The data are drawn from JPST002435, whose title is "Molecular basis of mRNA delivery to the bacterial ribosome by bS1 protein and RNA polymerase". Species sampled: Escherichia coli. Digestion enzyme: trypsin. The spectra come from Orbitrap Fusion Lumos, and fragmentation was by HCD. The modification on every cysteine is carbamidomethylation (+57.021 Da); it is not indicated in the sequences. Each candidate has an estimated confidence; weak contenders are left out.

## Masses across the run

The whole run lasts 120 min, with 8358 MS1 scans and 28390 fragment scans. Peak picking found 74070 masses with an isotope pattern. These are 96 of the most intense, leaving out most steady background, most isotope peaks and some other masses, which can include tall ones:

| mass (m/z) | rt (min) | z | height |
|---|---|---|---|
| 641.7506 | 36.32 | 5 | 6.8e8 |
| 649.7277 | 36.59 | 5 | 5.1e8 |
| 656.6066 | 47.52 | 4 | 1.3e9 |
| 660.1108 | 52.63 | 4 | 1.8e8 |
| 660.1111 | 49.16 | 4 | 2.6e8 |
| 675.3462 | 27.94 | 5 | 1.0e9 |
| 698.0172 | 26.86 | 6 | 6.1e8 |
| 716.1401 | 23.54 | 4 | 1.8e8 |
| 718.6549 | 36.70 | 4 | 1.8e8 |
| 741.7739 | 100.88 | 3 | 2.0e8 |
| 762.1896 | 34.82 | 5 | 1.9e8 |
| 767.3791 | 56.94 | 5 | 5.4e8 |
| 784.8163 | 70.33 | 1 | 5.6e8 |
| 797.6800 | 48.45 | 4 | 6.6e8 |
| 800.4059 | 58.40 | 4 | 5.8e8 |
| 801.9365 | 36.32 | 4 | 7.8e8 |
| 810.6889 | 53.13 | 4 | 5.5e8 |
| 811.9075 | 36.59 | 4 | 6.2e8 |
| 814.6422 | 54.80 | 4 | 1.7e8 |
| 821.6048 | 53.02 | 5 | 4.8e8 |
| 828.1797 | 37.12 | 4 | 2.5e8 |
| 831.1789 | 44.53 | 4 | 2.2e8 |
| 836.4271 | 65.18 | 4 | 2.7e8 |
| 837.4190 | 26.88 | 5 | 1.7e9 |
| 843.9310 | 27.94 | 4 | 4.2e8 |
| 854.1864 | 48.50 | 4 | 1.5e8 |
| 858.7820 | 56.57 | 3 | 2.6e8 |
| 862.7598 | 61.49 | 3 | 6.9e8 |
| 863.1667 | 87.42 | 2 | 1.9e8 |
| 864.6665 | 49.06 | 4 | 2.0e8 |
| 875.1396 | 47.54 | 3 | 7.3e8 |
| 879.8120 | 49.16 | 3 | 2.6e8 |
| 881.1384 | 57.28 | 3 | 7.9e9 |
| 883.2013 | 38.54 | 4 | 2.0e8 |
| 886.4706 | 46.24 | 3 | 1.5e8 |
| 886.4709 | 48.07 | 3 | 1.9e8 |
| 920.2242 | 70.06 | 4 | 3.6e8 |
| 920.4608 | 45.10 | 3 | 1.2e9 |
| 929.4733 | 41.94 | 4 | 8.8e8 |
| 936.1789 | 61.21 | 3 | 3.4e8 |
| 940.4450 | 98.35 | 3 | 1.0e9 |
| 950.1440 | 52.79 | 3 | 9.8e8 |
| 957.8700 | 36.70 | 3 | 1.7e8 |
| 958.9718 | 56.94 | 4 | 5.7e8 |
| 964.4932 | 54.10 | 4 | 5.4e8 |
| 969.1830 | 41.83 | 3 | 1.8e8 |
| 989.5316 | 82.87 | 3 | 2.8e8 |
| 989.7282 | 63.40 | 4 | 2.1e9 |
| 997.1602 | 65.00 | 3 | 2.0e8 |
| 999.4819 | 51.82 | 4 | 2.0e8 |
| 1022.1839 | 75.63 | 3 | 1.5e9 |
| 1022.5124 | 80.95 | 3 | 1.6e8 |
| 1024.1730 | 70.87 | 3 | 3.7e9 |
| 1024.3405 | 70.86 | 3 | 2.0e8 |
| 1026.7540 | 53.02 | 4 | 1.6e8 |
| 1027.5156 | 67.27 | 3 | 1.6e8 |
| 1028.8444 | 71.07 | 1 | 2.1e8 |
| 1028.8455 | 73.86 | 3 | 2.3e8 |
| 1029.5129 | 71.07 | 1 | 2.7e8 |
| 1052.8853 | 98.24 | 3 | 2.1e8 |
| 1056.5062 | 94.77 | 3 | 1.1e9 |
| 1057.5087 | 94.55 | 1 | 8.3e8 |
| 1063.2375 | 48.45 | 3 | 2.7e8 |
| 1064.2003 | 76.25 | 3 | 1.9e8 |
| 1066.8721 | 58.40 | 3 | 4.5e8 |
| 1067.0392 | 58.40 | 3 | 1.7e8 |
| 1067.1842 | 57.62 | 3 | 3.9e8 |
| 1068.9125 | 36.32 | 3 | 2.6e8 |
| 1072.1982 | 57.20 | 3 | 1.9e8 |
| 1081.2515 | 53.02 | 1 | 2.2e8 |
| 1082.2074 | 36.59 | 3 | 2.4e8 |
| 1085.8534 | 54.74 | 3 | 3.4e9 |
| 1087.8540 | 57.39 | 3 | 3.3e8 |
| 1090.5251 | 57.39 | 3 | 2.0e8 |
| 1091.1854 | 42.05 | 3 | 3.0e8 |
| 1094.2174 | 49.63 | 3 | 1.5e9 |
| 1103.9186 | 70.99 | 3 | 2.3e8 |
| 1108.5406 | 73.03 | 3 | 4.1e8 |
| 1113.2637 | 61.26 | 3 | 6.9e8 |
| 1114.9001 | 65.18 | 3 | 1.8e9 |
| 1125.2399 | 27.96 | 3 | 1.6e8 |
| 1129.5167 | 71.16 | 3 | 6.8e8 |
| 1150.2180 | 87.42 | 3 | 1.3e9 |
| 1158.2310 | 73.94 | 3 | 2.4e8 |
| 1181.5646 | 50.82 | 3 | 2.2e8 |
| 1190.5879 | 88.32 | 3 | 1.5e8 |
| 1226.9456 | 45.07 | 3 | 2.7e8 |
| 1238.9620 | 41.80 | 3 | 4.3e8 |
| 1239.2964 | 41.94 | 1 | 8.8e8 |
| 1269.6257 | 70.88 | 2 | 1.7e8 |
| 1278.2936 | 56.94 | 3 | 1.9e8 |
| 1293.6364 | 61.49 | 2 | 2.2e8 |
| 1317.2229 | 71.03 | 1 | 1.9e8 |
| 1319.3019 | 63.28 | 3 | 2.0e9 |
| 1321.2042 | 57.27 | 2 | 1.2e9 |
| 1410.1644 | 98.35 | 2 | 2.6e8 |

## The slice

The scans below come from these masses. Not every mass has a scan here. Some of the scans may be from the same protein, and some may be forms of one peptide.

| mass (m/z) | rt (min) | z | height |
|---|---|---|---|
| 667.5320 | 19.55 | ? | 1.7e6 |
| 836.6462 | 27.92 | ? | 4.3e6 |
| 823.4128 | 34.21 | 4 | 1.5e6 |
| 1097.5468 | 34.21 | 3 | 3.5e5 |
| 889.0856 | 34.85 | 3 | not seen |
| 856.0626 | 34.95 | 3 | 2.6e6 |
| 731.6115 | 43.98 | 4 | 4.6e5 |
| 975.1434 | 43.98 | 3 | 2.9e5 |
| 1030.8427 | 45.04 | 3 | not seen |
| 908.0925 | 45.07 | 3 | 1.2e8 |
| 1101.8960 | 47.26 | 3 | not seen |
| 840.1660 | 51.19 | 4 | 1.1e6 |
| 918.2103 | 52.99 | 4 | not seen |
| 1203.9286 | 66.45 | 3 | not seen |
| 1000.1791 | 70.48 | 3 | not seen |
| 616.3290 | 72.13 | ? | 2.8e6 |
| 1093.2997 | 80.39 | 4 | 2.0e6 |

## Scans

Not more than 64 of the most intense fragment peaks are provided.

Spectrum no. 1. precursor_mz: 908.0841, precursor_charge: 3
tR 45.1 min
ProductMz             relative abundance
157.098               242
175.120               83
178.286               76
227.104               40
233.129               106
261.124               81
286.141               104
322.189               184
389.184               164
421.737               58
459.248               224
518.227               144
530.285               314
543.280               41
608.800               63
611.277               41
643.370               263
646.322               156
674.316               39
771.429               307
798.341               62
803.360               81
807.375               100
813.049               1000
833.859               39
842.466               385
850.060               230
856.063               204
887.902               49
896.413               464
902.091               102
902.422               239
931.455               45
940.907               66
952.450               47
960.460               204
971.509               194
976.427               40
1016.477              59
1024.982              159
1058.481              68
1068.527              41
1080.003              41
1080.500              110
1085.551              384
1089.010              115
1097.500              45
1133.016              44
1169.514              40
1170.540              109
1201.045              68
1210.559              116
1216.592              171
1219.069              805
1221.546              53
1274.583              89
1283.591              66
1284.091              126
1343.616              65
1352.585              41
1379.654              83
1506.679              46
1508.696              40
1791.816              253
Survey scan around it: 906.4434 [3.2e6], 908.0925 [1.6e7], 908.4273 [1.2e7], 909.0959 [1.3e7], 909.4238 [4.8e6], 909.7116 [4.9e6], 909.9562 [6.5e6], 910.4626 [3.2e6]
Call: GVEPYQEKPGEEYMNEAQLAHFR
Est. probability: 90%
From: RNA polymerase-binding transcription factor DksA (dksA, P0ABS3)
Ion assignments: 157.098 = b2, 175.120 = y1, 227.104 = internal EP, 233.129 = internal PY-CO, 261.124 = internal PY, 286.141 = b3, 322.189 = y2, 389.184 = internal PYQ, 421.737 = y7(2+), 459.248 = y3, 518.227 = internal EPYQ, 530.285 = y4, 543.280 = y9(2+), 608.800 = y10(2+), 643.370 = y5, 646.322 = a6, 674.316 = b6, 771.429 = y6, 803.360 = b7, 813.049 = y20(3+), 842.466 = y7, 856.063 = y21(3+), 887.902 = y15-NH3(2+), 896.413 = y15(2+), 902.091 = precursor-H2O(3+), 902.422 = precursor-NH3(3+), 931.455 = b8, 940.907 = b16(2+), 960.460 = y16(2+), 971.509 = y8, 976.427 = b17(2+), 1016.477 = y17-NH3(2+), 1024.982 = y17(2+), 1068.527 = y9-NH3, 1080.003 = y18-H2O(2+), 1080.500 = y18-NH3(2+), 1085.551 = y9, 1089.010 = y18(2+), 1170.540 = y19(2+), 1201.045 = b21(2+), 1210.559 = y20-NH3(2+), 1216.592 = y10, 1219.069 = y20(2+), 1274.583 = b22(2+), 1283.591 = y21(2+), 1284.091 = y21(2+) iso1, 1343.616 = b12, 1379.654 = y11, 1506.679 = b13, 1508.696 = y12, 1791.816 = y15

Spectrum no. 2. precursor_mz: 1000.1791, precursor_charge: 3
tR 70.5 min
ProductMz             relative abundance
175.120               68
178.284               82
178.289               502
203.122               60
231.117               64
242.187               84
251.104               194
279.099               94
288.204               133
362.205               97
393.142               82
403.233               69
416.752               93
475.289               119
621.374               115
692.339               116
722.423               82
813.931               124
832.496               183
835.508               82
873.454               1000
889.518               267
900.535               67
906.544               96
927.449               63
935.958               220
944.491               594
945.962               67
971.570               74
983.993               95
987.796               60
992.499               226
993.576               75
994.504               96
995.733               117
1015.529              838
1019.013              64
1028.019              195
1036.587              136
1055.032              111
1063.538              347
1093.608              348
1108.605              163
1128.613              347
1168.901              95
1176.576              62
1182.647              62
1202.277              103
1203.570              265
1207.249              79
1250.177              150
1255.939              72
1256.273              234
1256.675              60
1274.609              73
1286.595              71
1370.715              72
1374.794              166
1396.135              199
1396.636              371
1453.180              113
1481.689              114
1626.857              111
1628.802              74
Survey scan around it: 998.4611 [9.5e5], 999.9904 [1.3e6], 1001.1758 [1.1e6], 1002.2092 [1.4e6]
Call: GHISLITLASDPEMYNQLAAPMLEDLR
Est. probability: 99%
From: Universal stress protein C (uspC, Q8X560)
Ion assignments: 175.120 = y1, 288.204 = y2, 403.233 = y3, 621.374 = b6, 722.423 = b7, 835.508 = b8, 873.454 = y7, 906.544 = b9, 935.958 = b17(2+), 944.491 = y8, 945.962 = y16(2+), 983.993 = b18-NH3(2+), 992.499 = b18(2+), 993.576 = b10, 994.504 = precursor-NH3(3+), 1015.529 = y9, 1019.013 = b19-H2O(2+), 1028.019 = b19(2+), 1055.032 = b20-NH3(2+), 1063.538 = b20(2+), 1108.605 = b11, 1128.613 = y10, 1256.675 = y11, 1370.715 = y12, 1628.802 = b15

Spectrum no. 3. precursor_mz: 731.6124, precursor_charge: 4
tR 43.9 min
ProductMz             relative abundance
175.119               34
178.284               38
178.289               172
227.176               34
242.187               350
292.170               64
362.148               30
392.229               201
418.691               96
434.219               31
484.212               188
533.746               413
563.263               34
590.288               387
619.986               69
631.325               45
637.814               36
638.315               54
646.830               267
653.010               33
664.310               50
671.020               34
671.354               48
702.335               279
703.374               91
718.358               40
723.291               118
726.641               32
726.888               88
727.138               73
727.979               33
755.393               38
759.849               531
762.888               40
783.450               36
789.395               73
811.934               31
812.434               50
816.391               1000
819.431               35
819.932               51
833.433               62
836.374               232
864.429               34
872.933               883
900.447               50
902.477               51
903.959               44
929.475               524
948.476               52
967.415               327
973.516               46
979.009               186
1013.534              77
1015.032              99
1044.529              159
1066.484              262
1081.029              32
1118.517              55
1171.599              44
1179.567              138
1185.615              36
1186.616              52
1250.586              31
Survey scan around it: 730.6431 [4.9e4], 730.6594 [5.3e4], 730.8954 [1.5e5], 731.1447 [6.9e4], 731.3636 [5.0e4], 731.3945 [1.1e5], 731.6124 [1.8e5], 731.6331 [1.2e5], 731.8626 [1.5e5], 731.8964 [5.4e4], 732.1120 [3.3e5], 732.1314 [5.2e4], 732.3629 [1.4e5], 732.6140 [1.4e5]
Call: NHPDCVLMVLLIDERPEEVTEMQR
Est. probability: 99%
From: Transcription termination factor Rho (rho, P0AG32)
Ion assignments: 175.119 = y1, 227.176 = internal LL, 362.148 = b6(2+), 418.691 = b7(2+), 434.219 = y3, 484.212 = b8(2+), 533.746 = b9(2+), 563.263 = y4, 590.288 = b10(2+), 619.986 = y15(3+), 637.814 = y10(2+), 638.315 = b11-NH3(2+), 646.830 = b11(2+), 653.010 = y16(3+), 664.310 = y5, 702.335 = y11(2+), 703.374 = b12(2+), 723.291 = b6, 759.849 = y12(2+), 816.391 = y13(2+), 836.374 = b7, 872.933 = y14(2+), 929.475 = y15(2+), 967.415 = b8, 979.009 = y16(2+), 1044.529 = y17(2+), 1066.484 = b9, 1081.029 = b18(2+), 1118.517 = y9, 1179.567 = b10

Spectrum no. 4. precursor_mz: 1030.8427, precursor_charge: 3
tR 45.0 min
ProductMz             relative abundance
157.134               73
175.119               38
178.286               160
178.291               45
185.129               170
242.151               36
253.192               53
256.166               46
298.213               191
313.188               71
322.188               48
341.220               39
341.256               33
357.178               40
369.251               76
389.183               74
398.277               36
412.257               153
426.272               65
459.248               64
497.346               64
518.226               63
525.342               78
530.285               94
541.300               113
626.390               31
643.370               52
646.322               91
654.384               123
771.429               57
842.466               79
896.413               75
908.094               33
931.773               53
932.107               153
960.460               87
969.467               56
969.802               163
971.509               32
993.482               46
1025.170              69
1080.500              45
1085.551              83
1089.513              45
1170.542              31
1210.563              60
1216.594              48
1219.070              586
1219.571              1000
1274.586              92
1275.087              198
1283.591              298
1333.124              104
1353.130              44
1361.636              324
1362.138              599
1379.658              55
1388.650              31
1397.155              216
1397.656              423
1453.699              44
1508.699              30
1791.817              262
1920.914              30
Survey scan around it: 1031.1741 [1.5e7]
Relative to scan 1, this peptide measures about 368.28 Da heavier. Recurring here: scan 1's y11, y12, y15, y15(2+), y16(2+), y19(2+), y20(2+) and y21(2+).
Call: LAIAGVEPYQEKPGEEYMNEAQLAHFR
Est. probability: 99%
From: RNA polymerase-binding transcription factor DksA (dksA, P0ABS3)
Ion assignments: 157.134 = a2, 175.119 = y1, 185.129 = b2, 242.151 = internal QL, 256.166 = internal AIA, 298.213 = b3, 313.188 = internal AQL, 322.188 = y2, 341.220 = internal IAGV, 341.256 = a4, 357.178 = internal AGVE, 369.251 = b4, 389.183 = internal PYQ, 398.277 = a5, 426.272 = b5, 459.248 = y3, 497.346 = a6, 518.226 = internal EPYQ, 525.342 = b6, 530.285 = y4, 626.390 = a7, 643.370 = y5, 646.322 = internal PYQEK, 654.384 = b7, 771.429 = y6, 842.466 = y7, 896.413 = y15(2+), 931.773 = y24(3+), 932.107 = y24(3+) iso1, 960.460 = y16(2+), 969.467 = y25(3+), 969.802 = y25(3+) iso1, 971.509 = y8, 1025.170 = precursor-NH3(3+), 1080.500 = y18-NH3(2+), 1085.551 = y9, 1170.542 = y19(2+), 1210.563 = y20-NH3(2+), 1216.594 = y10, 1219.070 = y20(2+), 1219.571 = y20(2+) iso1, 1274.586 = y21-H2O(2+), 1275.087 = y21-NH3(2+), 1283.591 = y21(2+), 1333.124 = y22(2+), 1353.130 = y23-NH3(2+), 1361.636 = y23(2+), 1362.138 = y23(2+) iso1, 1379.658 = y11, 1388.650 = y24-NH3(2+), 1397.155 = y24(2+), 1397.656 = y24(2+) iso1, 1453.699 = y25(2+), 1508.699 = y12, 1791.817 = y15

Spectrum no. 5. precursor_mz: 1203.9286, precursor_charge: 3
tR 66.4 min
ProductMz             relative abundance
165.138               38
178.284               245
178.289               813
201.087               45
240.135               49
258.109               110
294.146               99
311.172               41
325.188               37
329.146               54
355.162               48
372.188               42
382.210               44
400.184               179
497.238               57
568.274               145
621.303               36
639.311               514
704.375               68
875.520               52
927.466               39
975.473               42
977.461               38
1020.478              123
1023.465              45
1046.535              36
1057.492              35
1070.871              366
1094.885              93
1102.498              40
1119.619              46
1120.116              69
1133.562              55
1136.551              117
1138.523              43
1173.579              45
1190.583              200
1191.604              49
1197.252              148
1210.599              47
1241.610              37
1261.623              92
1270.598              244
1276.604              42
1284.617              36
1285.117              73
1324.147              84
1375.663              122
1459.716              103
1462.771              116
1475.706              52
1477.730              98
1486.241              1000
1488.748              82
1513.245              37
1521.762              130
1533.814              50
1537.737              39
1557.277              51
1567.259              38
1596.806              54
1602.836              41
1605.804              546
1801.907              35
Call: no reliable match

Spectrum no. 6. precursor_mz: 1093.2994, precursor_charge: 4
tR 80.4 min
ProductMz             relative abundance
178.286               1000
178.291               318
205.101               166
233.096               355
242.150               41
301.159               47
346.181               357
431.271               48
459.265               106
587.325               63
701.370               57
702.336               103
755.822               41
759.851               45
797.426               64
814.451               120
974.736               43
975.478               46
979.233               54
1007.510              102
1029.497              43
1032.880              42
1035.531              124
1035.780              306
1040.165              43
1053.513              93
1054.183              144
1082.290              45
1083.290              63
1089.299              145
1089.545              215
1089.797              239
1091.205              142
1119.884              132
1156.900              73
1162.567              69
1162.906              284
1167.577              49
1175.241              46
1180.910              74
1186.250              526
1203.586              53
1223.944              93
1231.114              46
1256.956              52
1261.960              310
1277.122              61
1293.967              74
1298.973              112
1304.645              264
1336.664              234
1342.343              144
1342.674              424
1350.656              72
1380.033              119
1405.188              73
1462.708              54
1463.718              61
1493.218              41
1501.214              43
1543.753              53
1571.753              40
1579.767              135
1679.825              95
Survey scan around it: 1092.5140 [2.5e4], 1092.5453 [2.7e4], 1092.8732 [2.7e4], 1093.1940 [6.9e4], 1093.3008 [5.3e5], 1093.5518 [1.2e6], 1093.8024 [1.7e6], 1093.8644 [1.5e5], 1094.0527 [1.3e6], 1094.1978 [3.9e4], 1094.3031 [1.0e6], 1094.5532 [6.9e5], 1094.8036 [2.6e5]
Call: TMLLQNIAQSIAYNHPDCVLMVLLIDERPEEVTEMQR
Est. probability: 90%
From: Transcription termination factor Rho (rho, P0AG32)
Ion assignments: 205.101 = a2, 233.096 = b2, 242.150 = internal LQ, 346.181 = b3, 431.271 = a4, 459.265 = b4, 587.325 = b5, 701.370 = b6, 702.336 = y11(2+), 759.851 = y12(2+), 797.426 = b7-NH3, 814.451 = b7, 1029.497 = y25(3+), 1035.531 = y17-H2O(2+), 1119.884 = y28(3+), 1162.567 = y29(3+), 1186.250 = y30(3+), 1223.944 = y31(3+), 1261.960 = y32(3+), 1304.645 = y33(3+), 1336.664 = y22(2+), 1342.343 = y34(3+), 1342.674 = y34(3+) iso1, 1380.033 = y35(3+), 1405.188 = y23(2+), 1543.753 = y25(2+)

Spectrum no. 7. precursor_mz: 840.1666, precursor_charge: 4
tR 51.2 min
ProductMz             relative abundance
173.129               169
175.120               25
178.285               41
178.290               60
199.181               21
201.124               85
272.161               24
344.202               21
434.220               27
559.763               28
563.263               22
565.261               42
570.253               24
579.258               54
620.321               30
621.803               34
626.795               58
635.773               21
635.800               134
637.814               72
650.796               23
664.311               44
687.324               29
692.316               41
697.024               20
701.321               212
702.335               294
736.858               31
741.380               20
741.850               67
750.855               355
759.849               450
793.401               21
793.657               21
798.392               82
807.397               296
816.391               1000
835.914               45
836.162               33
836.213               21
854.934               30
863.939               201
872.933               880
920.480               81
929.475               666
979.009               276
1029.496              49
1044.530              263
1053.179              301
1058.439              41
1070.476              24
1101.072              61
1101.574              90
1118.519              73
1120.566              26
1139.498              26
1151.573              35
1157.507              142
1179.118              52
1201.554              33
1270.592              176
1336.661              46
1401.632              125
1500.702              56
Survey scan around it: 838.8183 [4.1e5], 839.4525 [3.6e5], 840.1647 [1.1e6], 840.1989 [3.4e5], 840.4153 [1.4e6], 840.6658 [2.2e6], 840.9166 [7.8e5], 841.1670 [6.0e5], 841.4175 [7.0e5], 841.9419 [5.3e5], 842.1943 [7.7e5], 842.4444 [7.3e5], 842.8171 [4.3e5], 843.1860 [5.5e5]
Compared with scan 3, the neutral mass is about 434.22 Da heavier. Shared peaks include that scan's y10(2+), y11(2+), y12(2+), y13(2+), y14(2+), y15(2+), y16(2+) and y17(2+). Shifted by that mass, divided by the ion's charge: that scan's b6 to 1157.507 (b10 here), b6(2+) to 579.258 (b10(2+) here), b7 to 1270.592 (b11 here), b7(2+) to 635.800 (b11(2+) here), b8 to 1401.632 (b12 here).
Call: SIAYNHPDCVLMVLLIDERPEEVTEMQR
Est. probability: 99%
From: Transcription termination factor Rho (rho, P0AG32)
Ion assignments: 173.129 = a2, 175.120 = y1, 201.124 = b2, 272.161 = b3, 344.202 = internal VLM, 434.220 = y3, 559.763 = y9(2+), 563.263 = y4, 570.253 = b10-H2O(2+), 579.258 = b10(2+), 626.795 = b11-H2O(2+), 635.800 = b11(2+), 637.814 = y10(2+), 664.311 = y5, 692.316 = b12-H2O(2+), 701.321 = b12(2+), 702.335 = y11(2+), 741.850 = b13-H2O(2+), 750.855 = b13(2+), 759.849 = y12(2+), 798.392 = b14-H2O(2+), 807.397 = b14(2+), 816.391 = y13(2+), 835.914 = precursor-NH3(4+), 836.162 = precursor-NH3(4+) iso1, 854.934 = b15-H2O(2+), 863.939 = b15(2+), 872.933 = y14(2+), 920.480 = b16(2+), 929.475 = y15(2+), 979.009 = y16(2+), 1029.496 = y25(3+), 1044.530 = y17(2+), 1053.179 = y26(3+), 1058.439 = b9, 1101.072 = y18(2+), 1101.574 = y18(2+) iso1, 1118.519 = y9, 1120.566 = b19(2+), 1139.498 = b10-H2O, 1157.507 = b10, 1270.592 = b11, 1336.661 = y22(2+), 1401.632 = b12, 1500.702 = b13

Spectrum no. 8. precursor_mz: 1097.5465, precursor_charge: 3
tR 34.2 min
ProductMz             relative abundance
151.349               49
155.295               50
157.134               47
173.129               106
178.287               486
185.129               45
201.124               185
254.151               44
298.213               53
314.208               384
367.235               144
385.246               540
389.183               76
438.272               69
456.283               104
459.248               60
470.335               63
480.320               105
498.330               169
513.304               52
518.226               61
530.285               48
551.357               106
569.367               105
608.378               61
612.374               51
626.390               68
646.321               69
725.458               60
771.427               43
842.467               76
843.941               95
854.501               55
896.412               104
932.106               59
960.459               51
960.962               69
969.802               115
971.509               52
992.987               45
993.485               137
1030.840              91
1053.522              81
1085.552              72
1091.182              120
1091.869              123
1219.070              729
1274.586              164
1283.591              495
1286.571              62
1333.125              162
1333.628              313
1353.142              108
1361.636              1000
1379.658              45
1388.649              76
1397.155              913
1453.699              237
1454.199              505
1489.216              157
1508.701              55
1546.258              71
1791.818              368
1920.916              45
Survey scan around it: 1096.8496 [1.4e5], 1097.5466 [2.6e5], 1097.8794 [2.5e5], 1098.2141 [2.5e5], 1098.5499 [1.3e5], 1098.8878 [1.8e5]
Against scan 4, the neutral mass is about 200.11 Da heavier. The peaks in common include scan 4's y15(2+), y16(2+), y20(2+), y21(2+), y22(2+), y23(2+), y24(2+) and y25(2+). Moved by the same mass: scan 4's b2 to 385.246 (b4 here), b3 to 498.330 (b5 here), b4 to 569.367 (b6 here), b5 to 626.390 (b7 here), b6 to 725.458 (b8 here).
Call: SILAIAGVEPYQEKPGEEYMNEAQLAHFR
Est. probability: 99%
From: RNA polymerase-binding transcription factor DksA (dksA, P0ABS3)
Ion assignments: 157.134 = internal LA-CO, 173.129 = a2, 185.129 = internal LA, 201.124 = b2, 298.213 = internal ILA, 314.208 = b3, 367.235 = b4-H2O, 385.246 = b4, 389.183 = internal PYQ, 459.248 = y3, 470.335 = a5, 480.320 = b5-H2O, 498.330 = b5, 518.226 = internal EPYQ, 530.285 = y4, 551.357 = b6-H2O, 569.367 = b6, 608.378 = b7-H2O, 626.390 = b7, 646.321 = internal PYQEK, 725.458 = b8, 771.427 = y6, 842.467 = y7, 854.501 = b9, 896.412 = y15(2+), 960.459 = y16(2+), 960.962 = y16(2+) iso1, 971.509 = y8, 1030.840 = y27(3+), 1085.552 = y9, 1091.869 = precursor-NH3(3+), 1219.070 = y20(2+), 1274.586 = y21-H2O(2+), 1283.591 = y21(2+), 1333.125 = y22(2+), 1333.628 = y22(2+) iso1, 1361.636 = y23(2+), 1379.658 = y11, 1388.649 = y24-NH3(2+), 1397.155 = y24(2+), 1453.699 = y25(2+), 1454.199 = y25(2+) iso1, 1489.216 = y26(2+), 1508.701 = y12, 1791.818 = y15

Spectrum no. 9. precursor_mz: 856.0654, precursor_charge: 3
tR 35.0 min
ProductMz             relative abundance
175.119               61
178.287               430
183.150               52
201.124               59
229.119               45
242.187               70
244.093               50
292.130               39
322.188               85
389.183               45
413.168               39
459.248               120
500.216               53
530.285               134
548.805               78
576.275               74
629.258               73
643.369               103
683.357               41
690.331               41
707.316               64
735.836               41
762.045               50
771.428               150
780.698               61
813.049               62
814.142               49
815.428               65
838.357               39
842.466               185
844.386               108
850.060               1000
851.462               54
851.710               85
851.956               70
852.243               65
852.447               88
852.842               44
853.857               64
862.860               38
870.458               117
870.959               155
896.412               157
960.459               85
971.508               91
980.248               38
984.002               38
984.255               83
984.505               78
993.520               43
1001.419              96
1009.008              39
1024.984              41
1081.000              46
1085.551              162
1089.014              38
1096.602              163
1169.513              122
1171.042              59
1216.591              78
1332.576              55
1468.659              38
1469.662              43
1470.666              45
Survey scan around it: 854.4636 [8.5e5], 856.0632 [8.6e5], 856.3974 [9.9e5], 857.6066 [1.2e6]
Compared with scan 1, the neutral mass is about 156.06 Da lighter. Recurring here: scan 1's y8, y9, y10, y15(2+), y16(2+), y17(2+), y18(2+) and y20(3+). Shifted by that mass, divided by the ion's charge: that scan's b16(2+) to 862.860 (b14(2+) here).
Call: EPYQEKPGEEYMNEAQLAHFR
Est. probability: 99%
From: RNA polymerase-binding transcription factor DksA (dksA, P0ABS3)
Ion assignments: 175.119 = y1, 244.093 = internal NE, 292.130 = internal YQ, 322.188 = y2, 389.183 = internal PYQ, 413.168 = internal PGEE, 459.248 = y3, 500.216 = b4-H2O, 530.285 = y4, 629.258 = b5-H2O, 643.369 = y5, 690.331 = y11(2+), 771.428 = y6, 780.698 = y19(3+), 813.049 = y20(3+), 842.466 = y7, 850.060 = precursor-H2O(3+), 853.857 = b14-H2O(2+), 862.860 = b14(2+), 896.412 = y15(2+), 960.459 = y16(2+), 971.508 = y8, 1024.984 = y17(2+), 1085.551 = y9, 1089.014 = y18(2+), 1169.513 = b10-H2O, 1216.591 = y10, 1332.576 = b11-H2O

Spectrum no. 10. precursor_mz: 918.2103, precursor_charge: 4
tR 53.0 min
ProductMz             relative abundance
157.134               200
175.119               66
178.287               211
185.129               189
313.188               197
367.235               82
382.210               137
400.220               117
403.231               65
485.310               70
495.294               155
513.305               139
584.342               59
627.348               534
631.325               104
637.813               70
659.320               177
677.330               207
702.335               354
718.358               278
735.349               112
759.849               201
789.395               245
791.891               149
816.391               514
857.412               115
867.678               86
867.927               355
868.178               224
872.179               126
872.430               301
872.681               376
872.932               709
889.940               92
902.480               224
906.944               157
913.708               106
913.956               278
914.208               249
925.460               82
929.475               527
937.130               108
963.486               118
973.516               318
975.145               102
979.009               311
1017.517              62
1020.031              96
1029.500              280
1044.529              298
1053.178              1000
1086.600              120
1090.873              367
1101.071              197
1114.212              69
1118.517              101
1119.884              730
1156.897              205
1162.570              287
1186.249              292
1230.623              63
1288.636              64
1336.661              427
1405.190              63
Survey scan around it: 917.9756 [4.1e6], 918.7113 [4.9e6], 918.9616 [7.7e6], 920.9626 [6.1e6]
Against scan 7, the neutral mass is about 312.17 Da heavier. Shared peaks include that scan's y14(2+), y15(2+), y16(2+), y17(2+), y18(2+), y22(2+), y25(3+) and y26(3+). Shifted by that mass, divided by the ion's charge: that scan's b2 to 513.305 (b5 here), b3 to 584.342 (b6 here), b10(2+) to 735.349 (b13(2+) here), b11(2+) to 791.891 (b14(2+) here), b12(2+) to 857.412 (b15(2+) here).
Call: IAQSIAYNHPDCVLMVLLIDERPEEVTEMQR
Est. probability: 99%
From: Transcription termination factor Rho (rho, P0AG32)
Ion assignments: 157.134 = a2, 175.119 = y1, 185.129 = b2, 313.188 = b3, 382.210 = b4-H2O, 400.220 = b4, 485.310 = a5, 495.294 = b5-H2O, 513.305 = b5, 584.342 = b6, 637.813 = y10(2+), 702.335 = y11(2+), 735.349 = b13(2+), 759.849 = y12(2+), 791.891 = b14(2+), 816.391 = y13(2+), 857.412 = b15(2+), 872.179 = y29(4+), 872.430 = y29(4+) iso1, 872.681 = y29(4+) iso2, 872.932 = y14(2+), 889.940 = y30(4+), 906.944 = b16(2+), 913.708 = precursor-H2O(4+), 913.956 = precursor-NH3(4+), 914.208 = precursor-NH3(4+) iso1, 929.475 = y15(2+), 937.130 = y23(3+), 963.486 = b17(2+), 975.145 = y24(3+), 979.009 = y16(2+), 1020.031 = b18(2+), 1029.500 = y25(3+), 1044.529 = y17(2+), 1053.178 = y26(3+), 1090.873 = y27(3+), 1101.071 = y18(2+), 1118.517 = y9, 1119.884 = y28(3+), 1162.570 = y29(3+), 1186.249 = y30(3+), 1230.623 = y20(2+), 1336.661 = y22(2+), 1405.190 = y23(2+)

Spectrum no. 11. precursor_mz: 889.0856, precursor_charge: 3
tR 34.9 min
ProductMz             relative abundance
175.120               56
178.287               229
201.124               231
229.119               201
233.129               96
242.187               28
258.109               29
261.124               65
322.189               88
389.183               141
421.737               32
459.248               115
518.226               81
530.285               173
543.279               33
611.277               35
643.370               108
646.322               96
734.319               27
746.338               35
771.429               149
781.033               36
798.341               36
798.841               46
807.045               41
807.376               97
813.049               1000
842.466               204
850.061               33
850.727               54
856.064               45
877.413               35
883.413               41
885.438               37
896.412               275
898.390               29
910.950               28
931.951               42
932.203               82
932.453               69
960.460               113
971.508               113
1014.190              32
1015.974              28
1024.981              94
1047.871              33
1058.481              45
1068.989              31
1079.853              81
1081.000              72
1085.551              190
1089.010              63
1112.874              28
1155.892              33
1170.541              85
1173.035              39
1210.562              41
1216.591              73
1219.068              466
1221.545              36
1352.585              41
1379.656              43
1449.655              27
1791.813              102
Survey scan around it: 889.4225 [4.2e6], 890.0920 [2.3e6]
Relative to scan 1, the neutral mass is about 57.00 Da lighter. The peaks in common include that scan's y15(2+), y16(2+), y17(2+), y18(2+), y19(2+), y20(2+), y20(3+) and y21(3+). Moved by the same mass: scan 1's b13 to 1449.655 (b12 here).
Call: VEPYQEKPGEEYMNEAQLAHFR
Est. probability: 99%
From: RNA polymerase-binding transcription factor DksA (dksA, P0ABS3)
Ion assignments: 175.120 = y1, 201.124 = a2, 229.119 = b2, 233.129 = internal PY-CO, 258.109 = internal QE, 261.124 = internal PY, 322.189 = y2, 389.183 = internal PYQ, 421.737 = y7(2+), 459.248 = y3, 518.226 = internal EPYQ, 530.285 = y4, 543.279 = y9(2+), 643.370 = y5, 646.322 = internal PYQEK, 746.338 = b6, 771.429 = y6, 813.049 = y20(3+), 842.466 = y7, 856.064 = y21(3+), 883.413 = precursor-NH3(3+), 896.412 = y15(2+), 960.460 = y16(2+), 971.508 = y8, 1015.974 = y17-H2O(2+), 1024.981 = y17(2+), 1085.551 = y9, 1089.010 = y18(2+), 1170.541 = y19(2+), 1210.562 = y20-NH3(2+), 1216.591 = y10, 1219.068 = y20(2+), 1379.656 = y11, 1449.655 = b12, 1791.813 = y15

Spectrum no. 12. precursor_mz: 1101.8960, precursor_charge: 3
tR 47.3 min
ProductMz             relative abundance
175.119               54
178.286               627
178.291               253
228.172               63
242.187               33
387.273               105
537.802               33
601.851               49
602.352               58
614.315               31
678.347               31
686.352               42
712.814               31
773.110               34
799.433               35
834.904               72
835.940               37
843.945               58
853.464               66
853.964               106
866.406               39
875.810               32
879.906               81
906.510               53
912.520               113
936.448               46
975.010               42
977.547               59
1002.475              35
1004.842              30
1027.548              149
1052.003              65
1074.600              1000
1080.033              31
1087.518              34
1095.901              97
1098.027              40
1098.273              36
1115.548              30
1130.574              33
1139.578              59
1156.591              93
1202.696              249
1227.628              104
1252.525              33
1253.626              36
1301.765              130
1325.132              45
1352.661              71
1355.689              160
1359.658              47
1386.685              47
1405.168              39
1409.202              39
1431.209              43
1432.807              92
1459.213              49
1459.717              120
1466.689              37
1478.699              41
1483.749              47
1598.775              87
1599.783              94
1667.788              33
Call: EAIRESLLDEAQGADCLMVKPAGAYLDIVR
Est. probability: 98%
From: Delta-aminolevulinic acid dehydratase (hemB, P0ACB2)
Ion assignments: 175.119 = y1, 228.172 = internal VK, 387.273 = y3, 537.802 = y10(2+), 601.851 = y11(2+), 602.352 = y11(2+) iso1, 614.315 = b11(2+), 678.347 = b12(2+), 686.352 = b6, 799.433 = b7, 853.464 = y15(2+), 853.964 = y15(2+) iso1, 879.906 = b16(2+), 906.510 = y8, 912.520 = b8, 936.448 = b17(2+), 975.010 = y18(2+), 977.547 = y9, 1027.548 = b9, 1074.600 = y10, 1095.901 = precursor-H2O(3+), 1115.548 = b20(2+), 1130.574 = y21-NH3(2+), 1156.591 = b10, 1202.696 = y11, 1227.628 = b11, 1301.765 = y12, 1355.689 = b12, 1409.202 = y26-NH3(2+), 1432.807 = y13, 1459.213 = b27(2+), 1459.717 = b27(2+) iso1, 1483.749 = b14, 1598.775 = b15, 1599.783 = b15 iso1

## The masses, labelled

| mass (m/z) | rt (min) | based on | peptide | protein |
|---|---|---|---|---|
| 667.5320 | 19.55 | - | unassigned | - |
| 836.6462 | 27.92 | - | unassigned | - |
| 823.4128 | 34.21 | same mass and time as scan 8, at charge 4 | SILAIAGVEPYQEKPGEEYMNEAQLAHFR | dksA |
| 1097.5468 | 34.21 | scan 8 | SILAIAGVEPYQEKPGEEYMNEAQLAHFR | dksA |
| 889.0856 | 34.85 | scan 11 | VEPYQEKPGEEYMNEAQLAHFR | dksA |
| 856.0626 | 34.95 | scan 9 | EPYQEKPGEEYMNEAQLAHFR | dksA |
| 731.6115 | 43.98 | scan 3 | NHPDCVLMVLLIDERPEEVTEMQR | rho |
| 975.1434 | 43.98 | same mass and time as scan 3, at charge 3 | NHPDCVLMVLLIDERPEEVTEMQR | rho |
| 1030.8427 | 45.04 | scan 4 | LAIAGVEPYQEKPGEEYMNEAQLAHFR | dksA |
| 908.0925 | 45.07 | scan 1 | GVEPYQEKPGEEYMNEAQLAHFR | dksA |
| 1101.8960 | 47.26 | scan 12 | EAIRESLLDEAQGADCLMVKPAGAYLDIVR | hemB |
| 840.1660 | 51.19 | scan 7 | SIAYNHPDCVLMVLLIDERPEEVTEMQR | rho |
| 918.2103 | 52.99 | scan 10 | IAQSIAYNHPDCVLMVLLIDERPEEVTEMQR | rho |
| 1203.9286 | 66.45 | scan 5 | unassigned | - |
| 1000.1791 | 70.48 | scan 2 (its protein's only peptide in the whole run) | GHISLITLASDPEMYNQLAAPMLEDLR | uspC (rests on one peptide) |
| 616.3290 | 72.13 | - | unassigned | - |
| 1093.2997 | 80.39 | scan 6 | TMLLQNIAQSIAYNHPDCVLMVLLIDERPEEVTEMQR | rho |

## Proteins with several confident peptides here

- Scans 1, 4, 8, 9 and 11: 5 peptides of RNA polymerase-binding transcription factor DksA (dksA, P0ABS3). These scans cover residues 13-41 of its 151 residues.
- Scans 3, 6, 7 and 10: 4 peptides of Transcription termination factor Rho (rho, P0AG32). These scans cover residues 185-221 of its 419 residues.